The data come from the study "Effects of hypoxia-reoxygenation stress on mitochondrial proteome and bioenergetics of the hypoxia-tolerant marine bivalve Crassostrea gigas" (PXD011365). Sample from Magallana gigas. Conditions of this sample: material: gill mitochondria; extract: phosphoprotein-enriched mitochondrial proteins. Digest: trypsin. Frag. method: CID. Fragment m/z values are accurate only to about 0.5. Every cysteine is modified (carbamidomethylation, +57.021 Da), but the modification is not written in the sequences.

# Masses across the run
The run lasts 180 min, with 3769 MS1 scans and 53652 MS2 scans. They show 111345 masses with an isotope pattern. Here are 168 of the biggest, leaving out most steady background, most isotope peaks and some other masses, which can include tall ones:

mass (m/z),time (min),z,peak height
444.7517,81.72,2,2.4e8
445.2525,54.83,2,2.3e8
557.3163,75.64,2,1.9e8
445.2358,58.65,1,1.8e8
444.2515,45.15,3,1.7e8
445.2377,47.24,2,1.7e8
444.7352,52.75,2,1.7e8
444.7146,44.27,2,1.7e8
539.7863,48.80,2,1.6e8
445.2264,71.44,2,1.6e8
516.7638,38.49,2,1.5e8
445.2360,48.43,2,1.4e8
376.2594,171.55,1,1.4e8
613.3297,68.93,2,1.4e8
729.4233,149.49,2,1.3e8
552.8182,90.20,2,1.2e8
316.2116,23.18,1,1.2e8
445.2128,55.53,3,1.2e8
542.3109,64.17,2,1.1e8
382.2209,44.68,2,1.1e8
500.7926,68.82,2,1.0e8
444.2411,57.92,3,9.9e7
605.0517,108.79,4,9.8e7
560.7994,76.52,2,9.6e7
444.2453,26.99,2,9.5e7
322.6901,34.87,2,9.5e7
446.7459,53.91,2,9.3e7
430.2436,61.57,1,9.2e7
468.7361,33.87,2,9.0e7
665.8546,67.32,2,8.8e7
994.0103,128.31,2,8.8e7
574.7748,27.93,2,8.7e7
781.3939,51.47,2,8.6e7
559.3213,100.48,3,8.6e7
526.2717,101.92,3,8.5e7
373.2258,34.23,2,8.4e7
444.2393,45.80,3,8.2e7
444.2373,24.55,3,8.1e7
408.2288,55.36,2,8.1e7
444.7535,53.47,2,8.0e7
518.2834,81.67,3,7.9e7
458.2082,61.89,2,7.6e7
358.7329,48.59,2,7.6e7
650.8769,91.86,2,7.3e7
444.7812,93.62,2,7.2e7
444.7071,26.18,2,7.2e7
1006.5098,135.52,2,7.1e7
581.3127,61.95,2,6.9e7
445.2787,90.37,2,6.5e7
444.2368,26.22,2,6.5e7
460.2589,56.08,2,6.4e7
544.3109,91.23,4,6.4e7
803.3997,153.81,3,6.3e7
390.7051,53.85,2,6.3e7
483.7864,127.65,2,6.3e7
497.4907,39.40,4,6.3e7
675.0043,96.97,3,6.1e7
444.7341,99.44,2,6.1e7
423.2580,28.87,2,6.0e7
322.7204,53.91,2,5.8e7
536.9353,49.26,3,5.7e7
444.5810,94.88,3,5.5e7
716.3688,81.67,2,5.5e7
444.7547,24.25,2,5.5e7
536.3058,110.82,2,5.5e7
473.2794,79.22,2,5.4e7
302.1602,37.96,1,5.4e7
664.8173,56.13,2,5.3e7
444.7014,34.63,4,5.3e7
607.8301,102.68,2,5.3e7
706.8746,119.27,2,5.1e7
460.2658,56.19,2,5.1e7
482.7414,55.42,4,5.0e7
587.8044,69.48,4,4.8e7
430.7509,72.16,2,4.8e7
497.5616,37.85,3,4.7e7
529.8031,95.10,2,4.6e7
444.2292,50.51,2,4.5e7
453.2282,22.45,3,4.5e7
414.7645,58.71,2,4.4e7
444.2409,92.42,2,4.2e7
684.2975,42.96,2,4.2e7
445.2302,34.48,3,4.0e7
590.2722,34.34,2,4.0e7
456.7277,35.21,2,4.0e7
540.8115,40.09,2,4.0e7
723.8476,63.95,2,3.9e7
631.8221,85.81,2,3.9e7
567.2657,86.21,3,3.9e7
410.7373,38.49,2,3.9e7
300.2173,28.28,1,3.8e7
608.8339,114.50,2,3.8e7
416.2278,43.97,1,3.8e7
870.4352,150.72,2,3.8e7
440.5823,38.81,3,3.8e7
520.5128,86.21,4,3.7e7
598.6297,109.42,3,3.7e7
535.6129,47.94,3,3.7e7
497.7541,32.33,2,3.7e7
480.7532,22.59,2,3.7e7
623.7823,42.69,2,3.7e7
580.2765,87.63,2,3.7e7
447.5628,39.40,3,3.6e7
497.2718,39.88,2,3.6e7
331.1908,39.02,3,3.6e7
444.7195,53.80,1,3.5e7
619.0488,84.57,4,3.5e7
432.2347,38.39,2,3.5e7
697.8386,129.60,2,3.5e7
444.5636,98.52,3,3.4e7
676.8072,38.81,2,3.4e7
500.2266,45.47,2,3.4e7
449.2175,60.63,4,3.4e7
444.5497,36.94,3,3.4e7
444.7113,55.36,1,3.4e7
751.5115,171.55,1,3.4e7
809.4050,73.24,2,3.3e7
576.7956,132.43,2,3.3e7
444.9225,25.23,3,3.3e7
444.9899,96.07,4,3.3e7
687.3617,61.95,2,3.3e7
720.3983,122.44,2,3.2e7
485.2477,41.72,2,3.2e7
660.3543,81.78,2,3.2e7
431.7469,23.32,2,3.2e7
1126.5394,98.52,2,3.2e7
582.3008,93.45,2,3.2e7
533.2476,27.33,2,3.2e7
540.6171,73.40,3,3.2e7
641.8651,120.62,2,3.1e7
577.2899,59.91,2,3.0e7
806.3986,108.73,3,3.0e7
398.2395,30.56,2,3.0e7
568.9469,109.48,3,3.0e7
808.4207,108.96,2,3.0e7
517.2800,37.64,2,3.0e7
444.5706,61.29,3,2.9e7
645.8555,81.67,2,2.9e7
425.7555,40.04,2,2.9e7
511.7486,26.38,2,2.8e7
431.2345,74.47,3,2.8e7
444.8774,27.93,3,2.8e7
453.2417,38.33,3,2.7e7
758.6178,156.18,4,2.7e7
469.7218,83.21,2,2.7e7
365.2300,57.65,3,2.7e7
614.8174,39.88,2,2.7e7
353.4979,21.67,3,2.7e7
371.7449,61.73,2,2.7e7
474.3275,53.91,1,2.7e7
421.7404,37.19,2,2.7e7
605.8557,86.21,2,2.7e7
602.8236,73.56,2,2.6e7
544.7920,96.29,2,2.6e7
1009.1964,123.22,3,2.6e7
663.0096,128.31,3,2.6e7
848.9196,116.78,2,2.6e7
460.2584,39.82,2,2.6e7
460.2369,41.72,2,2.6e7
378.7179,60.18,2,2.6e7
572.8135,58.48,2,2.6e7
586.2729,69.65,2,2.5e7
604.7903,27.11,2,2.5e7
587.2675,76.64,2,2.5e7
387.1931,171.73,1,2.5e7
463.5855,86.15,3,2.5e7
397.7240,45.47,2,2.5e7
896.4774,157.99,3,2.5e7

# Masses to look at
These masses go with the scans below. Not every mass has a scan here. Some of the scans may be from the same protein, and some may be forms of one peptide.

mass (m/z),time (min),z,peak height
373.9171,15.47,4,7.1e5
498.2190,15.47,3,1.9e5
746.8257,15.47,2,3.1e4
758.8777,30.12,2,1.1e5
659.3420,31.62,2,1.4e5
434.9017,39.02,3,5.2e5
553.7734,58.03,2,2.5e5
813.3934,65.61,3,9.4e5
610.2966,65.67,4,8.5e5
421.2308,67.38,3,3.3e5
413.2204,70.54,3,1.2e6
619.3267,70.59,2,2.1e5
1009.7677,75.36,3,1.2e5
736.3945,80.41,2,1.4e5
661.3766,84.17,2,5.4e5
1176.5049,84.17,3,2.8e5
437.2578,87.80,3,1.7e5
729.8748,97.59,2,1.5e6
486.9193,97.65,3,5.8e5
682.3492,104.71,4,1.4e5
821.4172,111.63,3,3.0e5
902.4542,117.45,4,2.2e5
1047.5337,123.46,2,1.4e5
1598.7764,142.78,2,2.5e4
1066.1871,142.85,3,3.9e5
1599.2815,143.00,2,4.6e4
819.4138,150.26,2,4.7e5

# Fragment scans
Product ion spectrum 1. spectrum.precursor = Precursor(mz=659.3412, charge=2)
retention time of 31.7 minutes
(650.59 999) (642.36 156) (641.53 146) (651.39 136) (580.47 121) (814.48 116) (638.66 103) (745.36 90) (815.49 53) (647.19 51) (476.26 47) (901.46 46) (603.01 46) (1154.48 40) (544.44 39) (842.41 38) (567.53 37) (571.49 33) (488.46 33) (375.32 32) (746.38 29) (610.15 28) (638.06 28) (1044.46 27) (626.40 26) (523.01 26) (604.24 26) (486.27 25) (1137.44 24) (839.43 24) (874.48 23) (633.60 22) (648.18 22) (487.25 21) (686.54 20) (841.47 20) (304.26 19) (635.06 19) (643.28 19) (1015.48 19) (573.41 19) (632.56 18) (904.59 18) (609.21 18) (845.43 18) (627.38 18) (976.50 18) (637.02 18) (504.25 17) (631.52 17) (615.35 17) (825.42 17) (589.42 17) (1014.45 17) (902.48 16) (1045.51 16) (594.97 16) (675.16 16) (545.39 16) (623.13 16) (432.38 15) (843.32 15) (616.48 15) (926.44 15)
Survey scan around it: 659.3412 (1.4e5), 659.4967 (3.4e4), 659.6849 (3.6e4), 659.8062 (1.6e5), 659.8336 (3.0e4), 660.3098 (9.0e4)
Assigned peaks: 375.32 is y3 +TVR; 476.26 is y4 +T; 814.48 is y7 +PQL; 901.46 is y8 +S; 580.47 is y11²⁺ +SGN; 842.41 is b9; 1044.46 is b11 +TT; 486.27 is b6-H2O; 650.59 is precursor-H2O²⁺; 815.49 is y7 iso1; 843.32 is b9 iso1; 902.48 is y8 iso1; 1045.51 is b11 iso1
Matches:
* SASGNSPQLTTVR | almost certain, 99%
From: Protein TFG (CGI_10009756, K1PJM5, Magallana gigas)

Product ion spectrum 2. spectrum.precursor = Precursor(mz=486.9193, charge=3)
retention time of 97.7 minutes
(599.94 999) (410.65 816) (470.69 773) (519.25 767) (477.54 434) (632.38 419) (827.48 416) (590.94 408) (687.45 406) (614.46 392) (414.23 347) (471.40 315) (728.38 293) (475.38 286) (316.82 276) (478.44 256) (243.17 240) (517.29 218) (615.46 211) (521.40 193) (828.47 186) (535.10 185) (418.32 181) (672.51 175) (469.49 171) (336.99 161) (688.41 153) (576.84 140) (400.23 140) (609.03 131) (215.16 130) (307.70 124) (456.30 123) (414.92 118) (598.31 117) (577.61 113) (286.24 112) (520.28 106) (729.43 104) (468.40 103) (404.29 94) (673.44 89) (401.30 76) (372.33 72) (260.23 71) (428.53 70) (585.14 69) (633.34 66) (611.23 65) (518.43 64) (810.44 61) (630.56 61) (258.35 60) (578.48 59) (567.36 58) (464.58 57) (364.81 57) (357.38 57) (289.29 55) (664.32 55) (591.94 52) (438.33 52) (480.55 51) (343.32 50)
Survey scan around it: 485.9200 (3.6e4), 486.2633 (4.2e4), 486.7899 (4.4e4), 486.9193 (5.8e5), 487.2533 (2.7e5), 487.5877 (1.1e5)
Assigned peaks: 289.29 is y2 +NR; 418.32 is y3 +E; 519.25 is y4 +T; 260.23 is y4²⁺; 632.38 is y5 +L; 316.82 is y5²⁺; 609.03 is y10²⁺; 243.17 is b2 +LE; 372.33 is b3 +E; 614.46 is b5 +LE; 728.38 is b6 +N; 364.81 is b6²⁺; 827.48 is b7 +V; 414.23 is b7²⁺; 470.69 is b8²⁺ +L; 521.40 is b9²⁺ +T; 400.23 is y3-H2O; 664.32 is y11-H2O²⁺; 810.44 is b7-NH3; 576.84 is b10-H2O²⁺; 215.16 is a2; 520.28 is y4 iso1; 615.46 is b5 iso1; 633.34 is y5 iso1; 729.43 is b6 iso1; 828.47 is b7 iso1
Matches:
* LEELENVLTENR | almost certain, 99%
From: Complex I-49kD (A0A8W8L925, Magallana gigas)

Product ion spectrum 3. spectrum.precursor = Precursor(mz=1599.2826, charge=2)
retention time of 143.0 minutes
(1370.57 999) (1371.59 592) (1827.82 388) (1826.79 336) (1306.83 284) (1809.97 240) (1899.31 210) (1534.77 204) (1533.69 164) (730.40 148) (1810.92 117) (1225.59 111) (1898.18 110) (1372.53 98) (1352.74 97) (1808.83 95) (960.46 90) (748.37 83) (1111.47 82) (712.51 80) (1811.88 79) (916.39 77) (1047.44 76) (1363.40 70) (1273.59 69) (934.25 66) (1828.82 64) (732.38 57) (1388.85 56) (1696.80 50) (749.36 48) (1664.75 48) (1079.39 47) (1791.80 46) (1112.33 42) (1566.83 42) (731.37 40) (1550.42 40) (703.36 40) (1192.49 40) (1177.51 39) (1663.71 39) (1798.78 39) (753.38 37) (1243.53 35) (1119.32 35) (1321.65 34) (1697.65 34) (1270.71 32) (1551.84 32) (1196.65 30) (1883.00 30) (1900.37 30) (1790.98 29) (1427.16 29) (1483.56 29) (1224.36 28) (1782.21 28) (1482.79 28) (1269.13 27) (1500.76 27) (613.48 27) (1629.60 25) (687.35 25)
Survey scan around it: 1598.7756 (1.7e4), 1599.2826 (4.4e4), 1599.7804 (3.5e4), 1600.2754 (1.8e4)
Assigned peaks: 732.38 is y6; 934.25 is y8 +SD; 1047.44 is y9 +L; 1273.59 is y11 +PE; 1370.57 is y12 +P; 1533.69 is y13 +Y; 1696.80 is y14 +Y; 1306.83 is y22²⁺; 748.37 is b7; 960.46 is b9 +PD; 1500.76 is b14; 1663.71 is b15 +Y; 1826.79 is b16 +Y; 916.39 is y8-H2O; 1352.74 is y12-H2O; 730.40 is b7-H2O; 1808.83 is b16-H2O; 749.36 is b7 iso1; 1371.59 is y12 iso1; 1664.75 is b15 iso1; 1697.65 is y14 iso1; 1827.82 is b16 iso1
Matches:
* LTGTVLYPDPEISNYYPPELSDEEVDLK selected as M+1 | more likely than not, 80%
* LTGTVLYPDPEISN[Deamidated]YYPPELSDEEVDLK | less likely, 5%
From: Complex I-49kD (A0A8W8L925, Magallana gigas)

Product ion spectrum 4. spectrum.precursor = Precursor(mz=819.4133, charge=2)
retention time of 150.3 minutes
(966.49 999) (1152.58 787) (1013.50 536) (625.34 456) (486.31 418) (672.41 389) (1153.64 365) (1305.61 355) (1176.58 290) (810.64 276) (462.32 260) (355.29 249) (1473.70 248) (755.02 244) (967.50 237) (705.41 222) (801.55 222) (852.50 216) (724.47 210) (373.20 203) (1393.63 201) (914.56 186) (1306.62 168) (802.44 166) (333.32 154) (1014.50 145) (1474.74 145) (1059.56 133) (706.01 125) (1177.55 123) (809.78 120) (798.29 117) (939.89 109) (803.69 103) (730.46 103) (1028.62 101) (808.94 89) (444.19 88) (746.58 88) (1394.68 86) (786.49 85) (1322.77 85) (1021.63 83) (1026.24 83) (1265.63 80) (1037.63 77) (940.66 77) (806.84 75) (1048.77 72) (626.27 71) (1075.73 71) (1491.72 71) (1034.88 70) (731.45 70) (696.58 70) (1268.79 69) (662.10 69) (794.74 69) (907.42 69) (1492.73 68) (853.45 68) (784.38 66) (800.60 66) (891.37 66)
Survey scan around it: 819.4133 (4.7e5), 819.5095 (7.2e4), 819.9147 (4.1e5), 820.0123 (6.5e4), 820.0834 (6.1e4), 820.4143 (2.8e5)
Assigned peaks: 333.32 is y3 +SVK; 462.32 is y4 +E; 625.34 is y5 +Y; 724.47 is y6 +V; 852.50 is y7 +Q; 966.49 is y8 +N; 1152.58 is y9 +W; 1265.63 is y10 +L; 1322.77 is y11 +G; 662.10 is y11²⁺; 705.41 is y12²⁺ +S; 755.02 is y13²⁺ +V; 373.20 is b4; 486.31 is b5 +L; 672.41 is b6 +W; 786.49 is b7 +N; 914.56 is b8 +Q; 1013.50 is b9 +V; 1176.58 is b10 +Y; 1305.61 is b11 +E; 1491.72 is b13 +SV; 444.19 is y4-H2O; 696.58 is y12-H2O²⁺; 355.29 is b4-H2O; 1473.70 is b13-H2O; 810.64 is precursor-H2O²⁺; 626.27 is y5 iso1; 853.45 is y7 iso1; 967.50 is y8 iso1; 1014.50 is b9 iso1; 1153.64 is y9 iso1; 1177.55 is b10 iso1; 1306.62 is b11 iso1; 1492.73 is b13 iso1
Matches:
* [Acetyl]-SVSGLWNQVYESVK | almost certain, 99%
From: AAA+ ATPase domain-containing protein (A0A8W8JUX1, Magallana gigas)

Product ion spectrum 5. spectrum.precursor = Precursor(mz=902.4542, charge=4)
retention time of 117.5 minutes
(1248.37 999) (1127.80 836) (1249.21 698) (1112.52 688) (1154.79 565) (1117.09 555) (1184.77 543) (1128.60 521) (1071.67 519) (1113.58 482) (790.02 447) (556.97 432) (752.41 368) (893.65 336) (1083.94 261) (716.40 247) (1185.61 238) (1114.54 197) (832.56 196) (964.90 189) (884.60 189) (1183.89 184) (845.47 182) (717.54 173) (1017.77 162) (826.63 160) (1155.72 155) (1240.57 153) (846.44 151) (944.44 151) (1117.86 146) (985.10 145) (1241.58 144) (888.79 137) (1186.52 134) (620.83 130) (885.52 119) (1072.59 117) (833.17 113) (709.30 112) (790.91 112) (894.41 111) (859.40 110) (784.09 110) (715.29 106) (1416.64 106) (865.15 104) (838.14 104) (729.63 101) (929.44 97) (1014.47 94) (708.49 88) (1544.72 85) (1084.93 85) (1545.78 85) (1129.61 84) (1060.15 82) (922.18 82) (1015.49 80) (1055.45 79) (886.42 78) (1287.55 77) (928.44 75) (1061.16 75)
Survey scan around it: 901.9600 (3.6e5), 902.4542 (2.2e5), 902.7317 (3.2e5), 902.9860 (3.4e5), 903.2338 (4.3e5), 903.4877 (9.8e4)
Assigned peaks: none
Matches: not identified

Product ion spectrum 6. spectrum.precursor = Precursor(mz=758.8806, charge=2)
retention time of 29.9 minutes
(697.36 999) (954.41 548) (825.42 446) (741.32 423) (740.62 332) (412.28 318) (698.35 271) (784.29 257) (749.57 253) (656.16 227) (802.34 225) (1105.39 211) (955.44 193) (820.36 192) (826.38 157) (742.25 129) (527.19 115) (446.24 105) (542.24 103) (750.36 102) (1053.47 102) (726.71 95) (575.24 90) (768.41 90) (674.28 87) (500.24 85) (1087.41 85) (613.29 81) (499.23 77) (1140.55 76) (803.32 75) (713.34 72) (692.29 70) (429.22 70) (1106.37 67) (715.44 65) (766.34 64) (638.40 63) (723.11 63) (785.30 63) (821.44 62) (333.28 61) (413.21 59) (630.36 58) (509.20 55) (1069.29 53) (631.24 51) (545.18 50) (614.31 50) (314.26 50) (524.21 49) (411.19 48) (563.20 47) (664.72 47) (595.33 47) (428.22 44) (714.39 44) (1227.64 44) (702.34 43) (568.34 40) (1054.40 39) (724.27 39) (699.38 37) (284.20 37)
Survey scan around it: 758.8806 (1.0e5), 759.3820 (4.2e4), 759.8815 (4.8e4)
Assigned peaks: 412.28 is y4; 499.23 is y5 +S; 697.36 is y7 +PT; 768.41 is y8 +A; 825.42 is y9 +G; 954.41 is y10 +E; 1053.47 is y11 +V; 527.19 is y11²⁺; 1140.55 is y12 +S; 1227.64 is y13 +S; 563.20 is b6; 692.29 is b7 +E; 820.36 is b9 +GA; 1105.39 is b12 +PTS; 446.24 is b5-H2O; 545.18 is b6-H2O; 674.28 is b7-H2O; 802.34 is b9-H2O; 1087.41 is b12-H2O; 698.35 is y7 iso1; 803.32 is b9-H2O iso1; 821.44 is b9 iso1; 826.38 is y9 iso1; 955.44 is y10 iso1; 1054.40 is y11 iso1; 1106.37 is b12 iso1
Matches:
* TSTSSVEGAPTSPPAK | almost certain, 99%
From: Uncharacterized protein (A0A8W8K1U8, Magallana gigas)

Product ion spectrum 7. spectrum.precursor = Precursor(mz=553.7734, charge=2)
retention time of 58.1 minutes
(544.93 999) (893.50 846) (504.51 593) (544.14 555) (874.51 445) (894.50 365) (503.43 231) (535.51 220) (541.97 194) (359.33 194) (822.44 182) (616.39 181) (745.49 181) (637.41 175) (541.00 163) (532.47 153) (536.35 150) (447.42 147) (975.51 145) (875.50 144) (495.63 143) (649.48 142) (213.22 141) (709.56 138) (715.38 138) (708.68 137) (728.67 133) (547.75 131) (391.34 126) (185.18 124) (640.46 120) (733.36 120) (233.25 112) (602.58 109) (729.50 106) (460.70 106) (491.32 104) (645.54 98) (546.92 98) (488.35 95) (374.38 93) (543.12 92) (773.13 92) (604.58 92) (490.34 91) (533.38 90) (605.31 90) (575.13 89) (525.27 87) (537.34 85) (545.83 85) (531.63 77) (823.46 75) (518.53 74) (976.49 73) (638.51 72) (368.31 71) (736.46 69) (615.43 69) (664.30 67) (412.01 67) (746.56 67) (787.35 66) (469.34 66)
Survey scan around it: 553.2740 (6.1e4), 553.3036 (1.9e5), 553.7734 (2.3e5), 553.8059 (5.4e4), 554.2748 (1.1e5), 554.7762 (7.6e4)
Assigned peaks: 374.38 is y3 +NLK; 503.43 is y4 +E; 616.39 is y5 +L; 745.49 is y6 +E; 874.51 is y7 +E; 975.51 is y8 +T; 488.35 is y8²⁺; 233.25 is b2 +MT; 491.32 is b4 +EE; 733.36 is b6 +LE; 715.38 is b6-H2O; 544.93 is precursor-H2O²⁺; 746.56 is y6 iso1; 875.50 is y7 iso1; 976.49 is y8 iso1
Matches:
* MTEELENLK | highly likely, 90%
From: non-specific serine/threonine protein kinase (A0A8W8IFC9, Magallana gigas)

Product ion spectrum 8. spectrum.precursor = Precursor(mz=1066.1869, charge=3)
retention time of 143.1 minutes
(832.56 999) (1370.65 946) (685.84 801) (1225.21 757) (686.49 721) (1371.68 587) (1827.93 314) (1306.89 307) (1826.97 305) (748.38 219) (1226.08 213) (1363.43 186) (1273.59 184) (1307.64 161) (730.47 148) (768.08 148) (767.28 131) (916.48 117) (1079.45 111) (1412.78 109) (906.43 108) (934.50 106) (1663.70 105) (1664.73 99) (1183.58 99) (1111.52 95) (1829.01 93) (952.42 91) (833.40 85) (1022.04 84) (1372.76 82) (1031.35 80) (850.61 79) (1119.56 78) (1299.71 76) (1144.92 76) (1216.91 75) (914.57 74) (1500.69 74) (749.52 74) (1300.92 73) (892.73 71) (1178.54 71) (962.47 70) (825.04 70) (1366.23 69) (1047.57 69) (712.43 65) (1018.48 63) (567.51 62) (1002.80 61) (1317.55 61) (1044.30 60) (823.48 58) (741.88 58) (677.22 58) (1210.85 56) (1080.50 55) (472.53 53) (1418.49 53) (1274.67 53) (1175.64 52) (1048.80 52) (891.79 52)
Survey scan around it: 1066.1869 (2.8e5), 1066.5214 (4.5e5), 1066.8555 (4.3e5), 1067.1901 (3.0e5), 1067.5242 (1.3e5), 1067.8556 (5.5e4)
Assigned peaks: 934.50 is y8; 1047.57 is y9 +L; 1273.59 is y11 +PE; 1370.65 is y12 +P; 685.84 is y12²⁺; 767.28 is y13²⁺ +Y; 1225.21 is y21²⁺; 1306.89 is y22²⁺ +Y; 1363.43 is y23²⁺ +L; 1412.78 is y24²⁺ +V; 748.38 is b7; 1299.71 is b12; 1500.69 is b14 +SN; 1663.70 is b15 +Y; 832.56 is b15²⁺; 1826.97 is b16 +Y; 962.47 is b17²⁺ +P; 1175.64 is b21²⁺; 916.48 is y8-H2O; 730.47 is b7-H2O; 741.88 is b14-H2O²⁺; 823.48 is b15-H2O²⁺; 749.52 is b7 iso1; 1274.67 is y11 iso1; 1371.68 is y12 iso1; 1664.73 is b15 iso1; 1827.93 is b16 iso1
Matches:
* LTGTVLYPDPEISNYYPPELSDEEVDLK | highly likely, 90%
From: Complex I-49kD (A0A8W8L925, Magallana gigas)

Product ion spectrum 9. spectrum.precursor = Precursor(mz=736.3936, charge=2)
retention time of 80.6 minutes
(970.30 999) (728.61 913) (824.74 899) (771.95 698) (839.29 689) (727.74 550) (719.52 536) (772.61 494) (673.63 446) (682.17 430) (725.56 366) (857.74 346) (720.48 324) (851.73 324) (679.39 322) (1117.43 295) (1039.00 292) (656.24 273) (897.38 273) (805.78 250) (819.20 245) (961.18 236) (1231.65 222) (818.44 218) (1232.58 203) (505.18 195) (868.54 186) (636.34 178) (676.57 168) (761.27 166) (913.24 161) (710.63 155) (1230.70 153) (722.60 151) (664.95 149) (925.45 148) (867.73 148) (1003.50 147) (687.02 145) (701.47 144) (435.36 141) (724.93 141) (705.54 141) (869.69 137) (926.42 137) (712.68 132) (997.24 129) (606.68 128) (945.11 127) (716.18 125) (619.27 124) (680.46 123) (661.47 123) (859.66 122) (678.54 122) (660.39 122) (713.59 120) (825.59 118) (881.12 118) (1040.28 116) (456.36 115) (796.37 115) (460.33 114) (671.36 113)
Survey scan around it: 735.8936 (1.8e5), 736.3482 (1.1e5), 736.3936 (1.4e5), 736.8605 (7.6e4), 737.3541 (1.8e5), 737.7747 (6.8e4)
Assigned peaks: none
Matches: not identified

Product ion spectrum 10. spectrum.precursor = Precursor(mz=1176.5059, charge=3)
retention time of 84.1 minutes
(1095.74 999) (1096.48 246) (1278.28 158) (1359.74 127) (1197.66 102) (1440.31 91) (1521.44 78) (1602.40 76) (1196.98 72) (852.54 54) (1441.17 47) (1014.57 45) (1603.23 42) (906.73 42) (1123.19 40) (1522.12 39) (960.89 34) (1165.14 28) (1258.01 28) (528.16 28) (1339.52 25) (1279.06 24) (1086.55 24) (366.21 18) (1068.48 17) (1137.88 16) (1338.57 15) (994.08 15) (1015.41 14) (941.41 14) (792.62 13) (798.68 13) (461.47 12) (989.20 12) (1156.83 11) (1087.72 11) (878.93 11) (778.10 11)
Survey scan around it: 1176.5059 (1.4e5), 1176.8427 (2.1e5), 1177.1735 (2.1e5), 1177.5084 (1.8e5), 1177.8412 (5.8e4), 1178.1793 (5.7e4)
Assigned peaks: none
Matches: not identified

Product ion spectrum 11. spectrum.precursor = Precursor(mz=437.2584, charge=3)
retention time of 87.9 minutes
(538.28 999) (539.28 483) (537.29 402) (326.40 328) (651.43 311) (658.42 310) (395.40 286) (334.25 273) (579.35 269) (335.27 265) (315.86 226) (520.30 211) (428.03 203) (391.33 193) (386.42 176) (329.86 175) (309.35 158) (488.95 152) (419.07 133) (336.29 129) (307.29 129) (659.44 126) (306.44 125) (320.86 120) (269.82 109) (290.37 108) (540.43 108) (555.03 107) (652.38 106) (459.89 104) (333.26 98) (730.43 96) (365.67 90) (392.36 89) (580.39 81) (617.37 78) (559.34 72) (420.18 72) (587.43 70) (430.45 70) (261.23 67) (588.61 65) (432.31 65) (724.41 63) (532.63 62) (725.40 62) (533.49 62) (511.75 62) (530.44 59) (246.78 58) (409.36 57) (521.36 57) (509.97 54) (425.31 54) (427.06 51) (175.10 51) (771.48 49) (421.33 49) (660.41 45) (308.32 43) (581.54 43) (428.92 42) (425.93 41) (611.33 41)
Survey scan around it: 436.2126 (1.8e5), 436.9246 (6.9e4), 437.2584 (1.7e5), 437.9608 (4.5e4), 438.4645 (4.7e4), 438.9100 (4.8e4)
Assigned peaks: 391.33 is y3 +PFK; 538.28 is y4 +F; 269.82 is y4²⁺; 651.43 is y5 +I; 326.40 is y5²⁺; 555.03 is y9²⁺; 559.34 is b5; 658.42 is b6 +V; 329.86 is b6²⁺; 771.48 is b7 +I; 386.42 is b7²⁺; 459.89 is b8²⁺ +F; 520.30 is y4-H2O; 320.86 is b6-H2O²⁺; 539.28 is y4 iso1; 652.38 is y5 iso1; 659.44 is b6 iso1
Matches:
* SIKETVIFPFK selected as M+1 | almost certain, 99%
From: AAA+ ATPase domain-containing protein (A0A8W8JUX1, Magallana gigas)

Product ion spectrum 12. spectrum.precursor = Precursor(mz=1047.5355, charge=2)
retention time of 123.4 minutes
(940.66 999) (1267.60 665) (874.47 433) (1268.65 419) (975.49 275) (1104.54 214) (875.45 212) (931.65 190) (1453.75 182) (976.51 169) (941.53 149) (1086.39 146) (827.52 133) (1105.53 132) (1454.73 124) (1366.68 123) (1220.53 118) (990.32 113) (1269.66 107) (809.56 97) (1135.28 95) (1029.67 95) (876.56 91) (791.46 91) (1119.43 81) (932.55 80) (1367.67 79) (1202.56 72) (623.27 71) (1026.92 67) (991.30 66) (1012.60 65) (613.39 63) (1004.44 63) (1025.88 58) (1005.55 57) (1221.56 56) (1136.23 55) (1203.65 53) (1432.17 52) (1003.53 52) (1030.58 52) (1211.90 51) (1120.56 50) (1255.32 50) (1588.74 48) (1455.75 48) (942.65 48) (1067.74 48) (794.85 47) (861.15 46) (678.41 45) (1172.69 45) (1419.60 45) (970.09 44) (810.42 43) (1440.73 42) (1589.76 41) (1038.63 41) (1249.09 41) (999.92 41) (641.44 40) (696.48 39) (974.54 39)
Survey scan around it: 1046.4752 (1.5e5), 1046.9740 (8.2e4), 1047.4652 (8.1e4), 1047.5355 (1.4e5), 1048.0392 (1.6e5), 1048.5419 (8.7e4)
Assigned peaks: 874.47 is y8; 975.49 is y9 +T; 1104.54 is y10 +E; 1267.60 is y11 +Y; 1366.68 is y12 +V; 1453.75 is y13 +S; 940.66 is y17²⁺; 641.44 is b6; 827.52 is b8 +SV; 1119.43 is b10 +YE; 1220.53 is b11 +T; 931.65 is y17-H2O²⁺; 623.27 is b6-H2O; 809.56 is b8-H2O; 1202.56 is b11-H2O; 613.39 is a6; 1038.63 is precursor-H2O²⁺; 875.45 is y8 iso1; 976.51 is y9 iso1; 1105.53 is y10 iso1; 1120.56 is b10 iso1; 1203.65 is b11-H2O iso1; 1221.56 is b11 iso1; 1268.65 is y11 iso1; 1367.67 is y12 iso1; 1454.73 is y13 iso1
Matches:
* ITPDTLSVYETPSMGLLEK | highly likely, 90%
From: Eukaryotic translation initiation factor 3 subunit B (CGI_10021675, K1R9T2, Magallana gigas)

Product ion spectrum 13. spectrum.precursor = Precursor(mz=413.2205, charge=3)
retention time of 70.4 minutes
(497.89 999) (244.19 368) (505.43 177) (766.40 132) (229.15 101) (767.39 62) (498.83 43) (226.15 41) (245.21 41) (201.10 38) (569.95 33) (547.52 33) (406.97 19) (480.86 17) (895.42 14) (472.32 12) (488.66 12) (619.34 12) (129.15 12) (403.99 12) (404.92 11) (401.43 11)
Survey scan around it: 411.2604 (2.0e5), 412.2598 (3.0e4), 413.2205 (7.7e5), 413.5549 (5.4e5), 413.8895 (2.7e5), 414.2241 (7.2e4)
Assigned peaks: 244.19 is y2 +PK; 505.43 is y8²⁺; 569.95 is y9²⁺ +E; 229.15 is b2 +VE; 497.89 is b8²⁺; 226.15 is y2-H2O; 201.10 is a2
Matches:
* VEFFKEVDPK | highly likely, 90%
From: CS domain-containing protein (A0A8W8ME18, Magallana gigas)

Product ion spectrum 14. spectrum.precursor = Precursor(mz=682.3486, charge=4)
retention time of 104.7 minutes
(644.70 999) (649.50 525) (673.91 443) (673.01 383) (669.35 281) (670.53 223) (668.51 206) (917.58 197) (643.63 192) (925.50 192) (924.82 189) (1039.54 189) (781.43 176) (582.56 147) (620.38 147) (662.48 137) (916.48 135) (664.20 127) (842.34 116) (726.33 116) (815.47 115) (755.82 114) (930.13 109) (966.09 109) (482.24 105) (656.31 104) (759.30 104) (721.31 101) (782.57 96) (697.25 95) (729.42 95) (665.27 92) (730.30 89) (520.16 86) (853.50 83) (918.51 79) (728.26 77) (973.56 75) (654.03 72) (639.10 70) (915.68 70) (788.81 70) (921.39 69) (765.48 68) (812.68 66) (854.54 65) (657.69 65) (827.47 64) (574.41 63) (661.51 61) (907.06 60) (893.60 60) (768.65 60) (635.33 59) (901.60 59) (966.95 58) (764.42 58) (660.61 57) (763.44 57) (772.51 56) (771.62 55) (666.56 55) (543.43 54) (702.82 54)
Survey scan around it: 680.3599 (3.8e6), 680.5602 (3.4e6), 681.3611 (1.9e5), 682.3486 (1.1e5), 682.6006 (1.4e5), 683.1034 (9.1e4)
Assigned peaks: 620.38 is y6; 721.31 is y7 +T; 925.50 is y9 +GF; 768.65 is y14²⁺; 973.56 is y18²⁺; 649.50 is y18³⁺; 668.51 is y19³⁺ +G; 781.43 is b7; 901.60 is b16²⁺; 930.13 is b17²⁺ +G; 763.44 is b7-H2O; 764.42 is b7-NH3; 782.57 is b7 iso1
Matches:
* QHVVFLGPPTDRPDIEGFTSVADTK | almost certain, 99%
From: HIG1 domain-containing protein (A0A8W8IP31, Magallana gigas)

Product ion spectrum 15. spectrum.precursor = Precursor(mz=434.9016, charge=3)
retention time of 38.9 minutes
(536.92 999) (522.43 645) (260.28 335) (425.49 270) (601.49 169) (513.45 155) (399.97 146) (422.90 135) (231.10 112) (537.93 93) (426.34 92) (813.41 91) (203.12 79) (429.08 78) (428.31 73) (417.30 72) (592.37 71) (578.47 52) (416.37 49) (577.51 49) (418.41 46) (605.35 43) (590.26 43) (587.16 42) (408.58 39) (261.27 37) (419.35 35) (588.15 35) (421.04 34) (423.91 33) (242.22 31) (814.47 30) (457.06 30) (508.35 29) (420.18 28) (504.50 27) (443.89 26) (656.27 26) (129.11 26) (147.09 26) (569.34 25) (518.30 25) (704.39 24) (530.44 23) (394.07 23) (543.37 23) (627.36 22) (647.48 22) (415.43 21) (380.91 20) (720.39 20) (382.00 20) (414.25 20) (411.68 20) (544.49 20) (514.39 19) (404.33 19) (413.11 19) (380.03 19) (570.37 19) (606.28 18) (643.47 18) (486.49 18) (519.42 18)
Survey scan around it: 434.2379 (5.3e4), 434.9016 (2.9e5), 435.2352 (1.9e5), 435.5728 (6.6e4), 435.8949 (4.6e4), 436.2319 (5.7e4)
Assigned peaks: none
Matches: no confident match

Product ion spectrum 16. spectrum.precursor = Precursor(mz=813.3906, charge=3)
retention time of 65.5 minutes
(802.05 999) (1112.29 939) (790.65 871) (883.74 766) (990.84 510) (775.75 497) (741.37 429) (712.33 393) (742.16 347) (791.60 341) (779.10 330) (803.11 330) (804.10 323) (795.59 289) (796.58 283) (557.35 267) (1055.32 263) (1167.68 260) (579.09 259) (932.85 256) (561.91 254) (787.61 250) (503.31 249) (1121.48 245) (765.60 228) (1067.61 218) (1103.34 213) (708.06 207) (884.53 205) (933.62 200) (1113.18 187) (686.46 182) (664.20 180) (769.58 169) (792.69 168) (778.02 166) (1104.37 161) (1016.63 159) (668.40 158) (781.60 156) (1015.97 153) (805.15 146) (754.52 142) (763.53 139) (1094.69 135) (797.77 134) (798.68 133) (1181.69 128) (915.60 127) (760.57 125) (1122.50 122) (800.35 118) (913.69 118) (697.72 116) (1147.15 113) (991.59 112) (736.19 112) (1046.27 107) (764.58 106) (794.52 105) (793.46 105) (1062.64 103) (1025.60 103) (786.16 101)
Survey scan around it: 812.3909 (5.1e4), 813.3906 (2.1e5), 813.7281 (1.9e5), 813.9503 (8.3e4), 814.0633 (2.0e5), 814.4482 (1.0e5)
Assigned peaks: 557.35 is y5; 686.46 is y6 +E; 913.69 is y8 +VK; 579.09 is y10²⁺ +NE; 708.06 is y12²⁺ +EE; 765.60 is y13²⁺ +D; 883.74 is y15²⁺ +HV; 990.84 is y17²⁺ +DV; 1055.32 is y18²⁺ +E; 1112.29 is y19²⁺ +N; 775.75 is y20³⁺ +T; 763.53 is b13²⁺; 668.40 is y6-H2O; 1025.60 is y9-NH3
Matches:
* NTNEDVHVDEENEVKEPLLSK | almost certain, 99%
From: Uncharacterized protein (A0A8W8JZU8, Magallana gigas)

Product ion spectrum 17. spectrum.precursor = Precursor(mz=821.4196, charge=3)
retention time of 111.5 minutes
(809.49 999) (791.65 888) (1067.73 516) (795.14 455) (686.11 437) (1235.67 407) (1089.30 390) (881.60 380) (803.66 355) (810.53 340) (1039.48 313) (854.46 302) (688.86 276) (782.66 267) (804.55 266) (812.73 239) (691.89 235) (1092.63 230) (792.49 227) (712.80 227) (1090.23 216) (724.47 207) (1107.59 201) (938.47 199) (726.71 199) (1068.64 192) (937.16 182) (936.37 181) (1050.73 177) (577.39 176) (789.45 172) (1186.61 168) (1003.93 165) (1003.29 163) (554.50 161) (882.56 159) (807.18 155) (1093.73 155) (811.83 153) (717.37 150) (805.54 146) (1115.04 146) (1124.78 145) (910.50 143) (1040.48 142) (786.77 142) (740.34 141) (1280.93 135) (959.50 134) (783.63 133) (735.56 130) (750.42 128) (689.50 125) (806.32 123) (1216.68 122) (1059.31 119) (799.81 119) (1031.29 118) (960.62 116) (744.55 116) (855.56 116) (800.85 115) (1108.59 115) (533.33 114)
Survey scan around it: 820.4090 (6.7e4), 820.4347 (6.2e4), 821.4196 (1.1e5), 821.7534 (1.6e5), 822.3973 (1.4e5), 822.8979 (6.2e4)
Assigned peaks: 533.33 is y5; 809.49 is y7 +FE; 938.47 is y8 +E; 1039.48 is y9 +T; 1186.61 is y10 +F; 686.11 is y12²⁺ +PS; 791.65 is y14²⁺ +PN; 1067.73 is y19²⁺; 881.60 is b8; 1092.63 is b10 +PN; 1050.73 is b19²⁺; 1115.04 is b20²⁺ or y20-H2O²⁺; 810.53 is y7 iso1; 882.56 is b8 iso1; 1040.48 is y9 iso1; 1093.73 is b10 iso1
Matches:
* SKIPEINVPNPSFTEFEVAESK | almost certain, 99%
From: B box-type domain-containing protein (A0A8W8LUB4, Magallana gigas)

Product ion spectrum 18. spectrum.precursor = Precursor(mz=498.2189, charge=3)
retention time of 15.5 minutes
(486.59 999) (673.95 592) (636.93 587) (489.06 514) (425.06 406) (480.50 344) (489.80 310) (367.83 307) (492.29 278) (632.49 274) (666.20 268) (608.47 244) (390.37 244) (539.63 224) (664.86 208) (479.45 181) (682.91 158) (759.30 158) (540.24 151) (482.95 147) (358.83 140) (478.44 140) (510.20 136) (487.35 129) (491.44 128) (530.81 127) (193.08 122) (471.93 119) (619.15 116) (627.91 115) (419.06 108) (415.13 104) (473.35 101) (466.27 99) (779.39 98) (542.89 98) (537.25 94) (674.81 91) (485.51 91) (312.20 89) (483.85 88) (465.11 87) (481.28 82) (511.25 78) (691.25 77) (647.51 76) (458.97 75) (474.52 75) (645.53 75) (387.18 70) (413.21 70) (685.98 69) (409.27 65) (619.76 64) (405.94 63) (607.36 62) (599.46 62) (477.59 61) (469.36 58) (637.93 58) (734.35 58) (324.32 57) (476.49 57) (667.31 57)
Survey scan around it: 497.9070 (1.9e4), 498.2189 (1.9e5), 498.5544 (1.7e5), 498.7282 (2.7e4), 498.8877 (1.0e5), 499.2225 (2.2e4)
Assigned peaks: 409.27 is y3 +FDK; 510.20 is y4 +T; 647.51 is y5 +H; 324.32 is y5²⁺; 734.35 is y6 +S; 367.83 is y6²⁺; 482.95 is y8²⁺ +TE; 539.63 is y10²⁺ +GG; 608.47 is y11²⁺ +H; 636.93 is y12²⁺ +G; 425.06 is y12³⁺; 479.45 is y13³⁺ +Y; 415.13 is b4; 759.30 is b8; 542.89 is b11²⁺ +SHT; 673.95 is b13²⁺ +FD; 193.08 is a2; 387.18 is a4
Matches:
* GYGHGGTESHTFDK | almost certain, 99%
From: Cysteine-rich protein 1 (CGI_10005388, K1PPH8, Magallana gigas)

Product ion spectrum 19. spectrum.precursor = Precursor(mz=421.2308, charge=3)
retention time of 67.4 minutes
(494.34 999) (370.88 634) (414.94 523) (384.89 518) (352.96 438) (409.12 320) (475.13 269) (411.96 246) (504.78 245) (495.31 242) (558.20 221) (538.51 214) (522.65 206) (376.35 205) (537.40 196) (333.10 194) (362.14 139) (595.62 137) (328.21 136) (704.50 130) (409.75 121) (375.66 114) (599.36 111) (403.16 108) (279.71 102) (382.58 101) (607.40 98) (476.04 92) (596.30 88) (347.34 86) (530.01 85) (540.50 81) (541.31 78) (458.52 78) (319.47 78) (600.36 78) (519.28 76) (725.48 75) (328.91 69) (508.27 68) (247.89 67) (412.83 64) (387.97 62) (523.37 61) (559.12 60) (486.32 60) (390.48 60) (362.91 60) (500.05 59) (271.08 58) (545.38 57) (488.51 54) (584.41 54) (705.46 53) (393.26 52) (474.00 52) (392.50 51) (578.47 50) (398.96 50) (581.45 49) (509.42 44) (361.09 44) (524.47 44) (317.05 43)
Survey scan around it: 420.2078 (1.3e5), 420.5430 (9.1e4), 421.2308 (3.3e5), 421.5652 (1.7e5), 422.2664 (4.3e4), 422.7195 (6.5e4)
Assigned peaks: 347.34 is y3 +SIK; 494.34 is y4 +F; 607.40 is y5 +L; 704.50 is y6 +P; 352.96 is y6²⁺; 538.51 is y9²⁺ +KDQ; 596.30 is y10²⁺ +D; 279.71 is b5²⁺; 328.21 is b6²⁺ +P; 384.89 is b7²⁺ +L; 558.20 is b5 or b10²⁺; 495.31 is y4 iso1; 705.46 is y6 iso1
Matches:
* ADKDQPLFSIK | almost certain, 99%
From: Armadillo repeat-containing protein 4 (CGI_10010784, K1PQZ3, Magallana gigas)

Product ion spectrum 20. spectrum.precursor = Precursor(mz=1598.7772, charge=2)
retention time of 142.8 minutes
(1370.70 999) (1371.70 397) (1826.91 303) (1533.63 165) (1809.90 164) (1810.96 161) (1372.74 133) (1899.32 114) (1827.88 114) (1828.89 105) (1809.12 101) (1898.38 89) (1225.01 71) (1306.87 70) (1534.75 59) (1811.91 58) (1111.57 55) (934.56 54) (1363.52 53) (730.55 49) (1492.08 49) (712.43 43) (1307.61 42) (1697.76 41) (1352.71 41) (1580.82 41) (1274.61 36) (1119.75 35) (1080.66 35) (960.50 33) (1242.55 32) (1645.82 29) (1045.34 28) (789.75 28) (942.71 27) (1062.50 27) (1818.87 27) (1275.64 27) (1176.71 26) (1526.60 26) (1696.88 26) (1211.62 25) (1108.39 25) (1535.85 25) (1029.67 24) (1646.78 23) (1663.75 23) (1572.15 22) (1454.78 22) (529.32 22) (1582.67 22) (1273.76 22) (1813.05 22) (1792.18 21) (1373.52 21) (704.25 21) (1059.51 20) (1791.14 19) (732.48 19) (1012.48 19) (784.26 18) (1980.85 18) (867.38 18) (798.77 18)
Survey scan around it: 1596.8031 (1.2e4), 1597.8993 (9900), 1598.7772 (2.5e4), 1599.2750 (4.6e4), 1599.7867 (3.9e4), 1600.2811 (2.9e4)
The same neutral mass as scan 8, in a different charge state and at about the same time. Shared peaks include that scan's b15, b16, y8, y11, y12, y21²⁺ and y22²⁺.
Assigned peaks: 732.48 is y6; 934.56 is y8 +SD; 1273.76 is y11 +PEL; 1370.70 is y12 +P; 1533.63 is y13 +Y; 1696.88 is y14 +Y; 1225.01 is y21²⁺; 1306.87 is y22²⁺ +Y; 960.50 is b9; 1663.75 is b15; 1826.91 is b16 +Y; 1352.71 is y12-H2O; 730.55 is b7-H2O; 942.71 is b9-H2O; 1645.82 is b15-H2O; 1809.12 is b16-H2O; 1809.90 is b16-NH3; 1371.70 is y12 iso1; 1534.75 is y13 iso1; 1827.88 is b16 iso1
Matches:
* LTGTVLYPDPEISNYYPPELSDEEVDLK | highly likely, 90%
From: Complex I-49kD (A0A8W8L925, Magallana gigas)

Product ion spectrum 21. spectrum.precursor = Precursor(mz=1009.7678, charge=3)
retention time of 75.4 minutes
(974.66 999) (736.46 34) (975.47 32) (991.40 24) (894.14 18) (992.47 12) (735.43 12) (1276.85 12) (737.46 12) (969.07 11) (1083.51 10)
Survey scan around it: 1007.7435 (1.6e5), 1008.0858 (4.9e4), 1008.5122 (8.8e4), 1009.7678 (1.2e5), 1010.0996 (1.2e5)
Assigned peaks: none
Matches: no reliable match

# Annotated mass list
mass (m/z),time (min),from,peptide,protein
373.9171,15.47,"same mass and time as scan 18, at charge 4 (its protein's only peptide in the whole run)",GYGHGGTESHTFDK,Cysteine-rich protein 1 (K1PPH8) (rests on one peptide)
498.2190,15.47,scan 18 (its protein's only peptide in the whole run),GYGHGGTESHTFDK,Cysteine-rich protein 1 (K1PPH8) (rests on one peptide)
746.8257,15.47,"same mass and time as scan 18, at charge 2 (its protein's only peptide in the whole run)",GYGHGGTESHTFDK,Cysteine-rich protein 1 (K1PPH8) (rests on one peptide)
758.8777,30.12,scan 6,TSTSSVEGAPTSPPAK,Uncharacterized protein (A0A8W8K1U8)
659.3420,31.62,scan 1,SASGNSPQLTTVR,Protein TFG (K1PJM5)
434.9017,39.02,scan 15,unassigned,-
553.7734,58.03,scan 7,MTEELENLK,non-specific serine/threonine protein kinase (A0A8W8IFC9)
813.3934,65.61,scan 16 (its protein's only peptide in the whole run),NTNEDVHVDEENEVKEPLLSK,Uncharacterized protein (A0A8W8JZU8) (rests on one peptide)
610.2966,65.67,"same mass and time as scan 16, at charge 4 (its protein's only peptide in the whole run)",NTNEDVHVDEENEVKEPLLSK,Uncharacterized protein (A0A8W8JZU8) (rests on one peptide)
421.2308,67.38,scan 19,ADKDQPLFSIK,Armadillo repeat-containing protein 4 (K1PQZ3)
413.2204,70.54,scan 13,VEFFKEVDPK,CS domain-containing protein (A0A8W8ME18)
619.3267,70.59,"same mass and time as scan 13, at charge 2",VEFFKEVDPK,CS domain-containing protein (A0A8W8ME18)
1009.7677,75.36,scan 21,unassigned,-
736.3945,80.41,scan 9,unassigned,-
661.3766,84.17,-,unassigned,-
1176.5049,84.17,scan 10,unassigned,-
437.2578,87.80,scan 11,SIKETVIFPFK selected as M+1,AAA+ ATPase domain-containing protein (A0A8W8JUX1)
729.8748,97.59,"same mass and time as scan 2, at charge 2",LEELENVLTENR,Complex I-49kD (A0A8W8L925)
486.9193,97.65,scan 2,LEELENVLTENR,Complex I-49kD (A0A8W8L925)
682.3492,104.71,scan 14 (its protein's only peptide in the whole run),QHVVFLGPPTDRPDIEGFTSVADTK,HIG1 domain-containing protein (A0A8W8IP31) (rests on one peptide)
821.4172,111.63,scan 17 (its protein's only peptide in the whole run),SKIPEINVPNPSFTEFEVAESK,B box-type domain-containing protein (A0A8W8LUB4) (rests on one peptide)
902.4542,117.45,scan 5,unassigned,-
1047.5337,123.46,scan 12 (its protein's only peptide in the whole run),ITPDTLSVYETPSMGLLEK,Eukaryotic translation initiation factor 3 subunit B (K1R9T2) (rests on one peptide)
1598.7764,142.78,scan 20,LTGTVLYPDPEISNYYPPELSDEEVDLK,Complex I-49kD (A0A8W8L925)
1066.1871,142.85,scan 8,LTGTVLYPDPEISNYYPPELSDEEVDLK,Complex I-49kD (A0A8W8L925)
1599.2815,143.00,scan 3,LTGTVLYPDPEISNYYPPELSDEEVDLK selected as M+1 (uncertain),Complex I-49kD (A0A8W8L925)
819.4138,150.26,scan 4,[Acetyl]-SVSGLWNQVYESVK,AAA+ ATPase domain-containing protein (A0A8W8JUX1)

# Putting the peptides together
- Scans 2, 3, 8 and 20: 2 peptides of Complex I-49kD (A0A8W8L925, Magallana gigas). These scans cover residues 54-81 and 260-271 of its 468 residues.
- Scans 4 and 11: 2 peptides of AAA+ ATPase domain-containing protein (A0A8W8JUX1, Magallana gigas). These scans cover residues 2-15 and 124-134 of its 384 residues.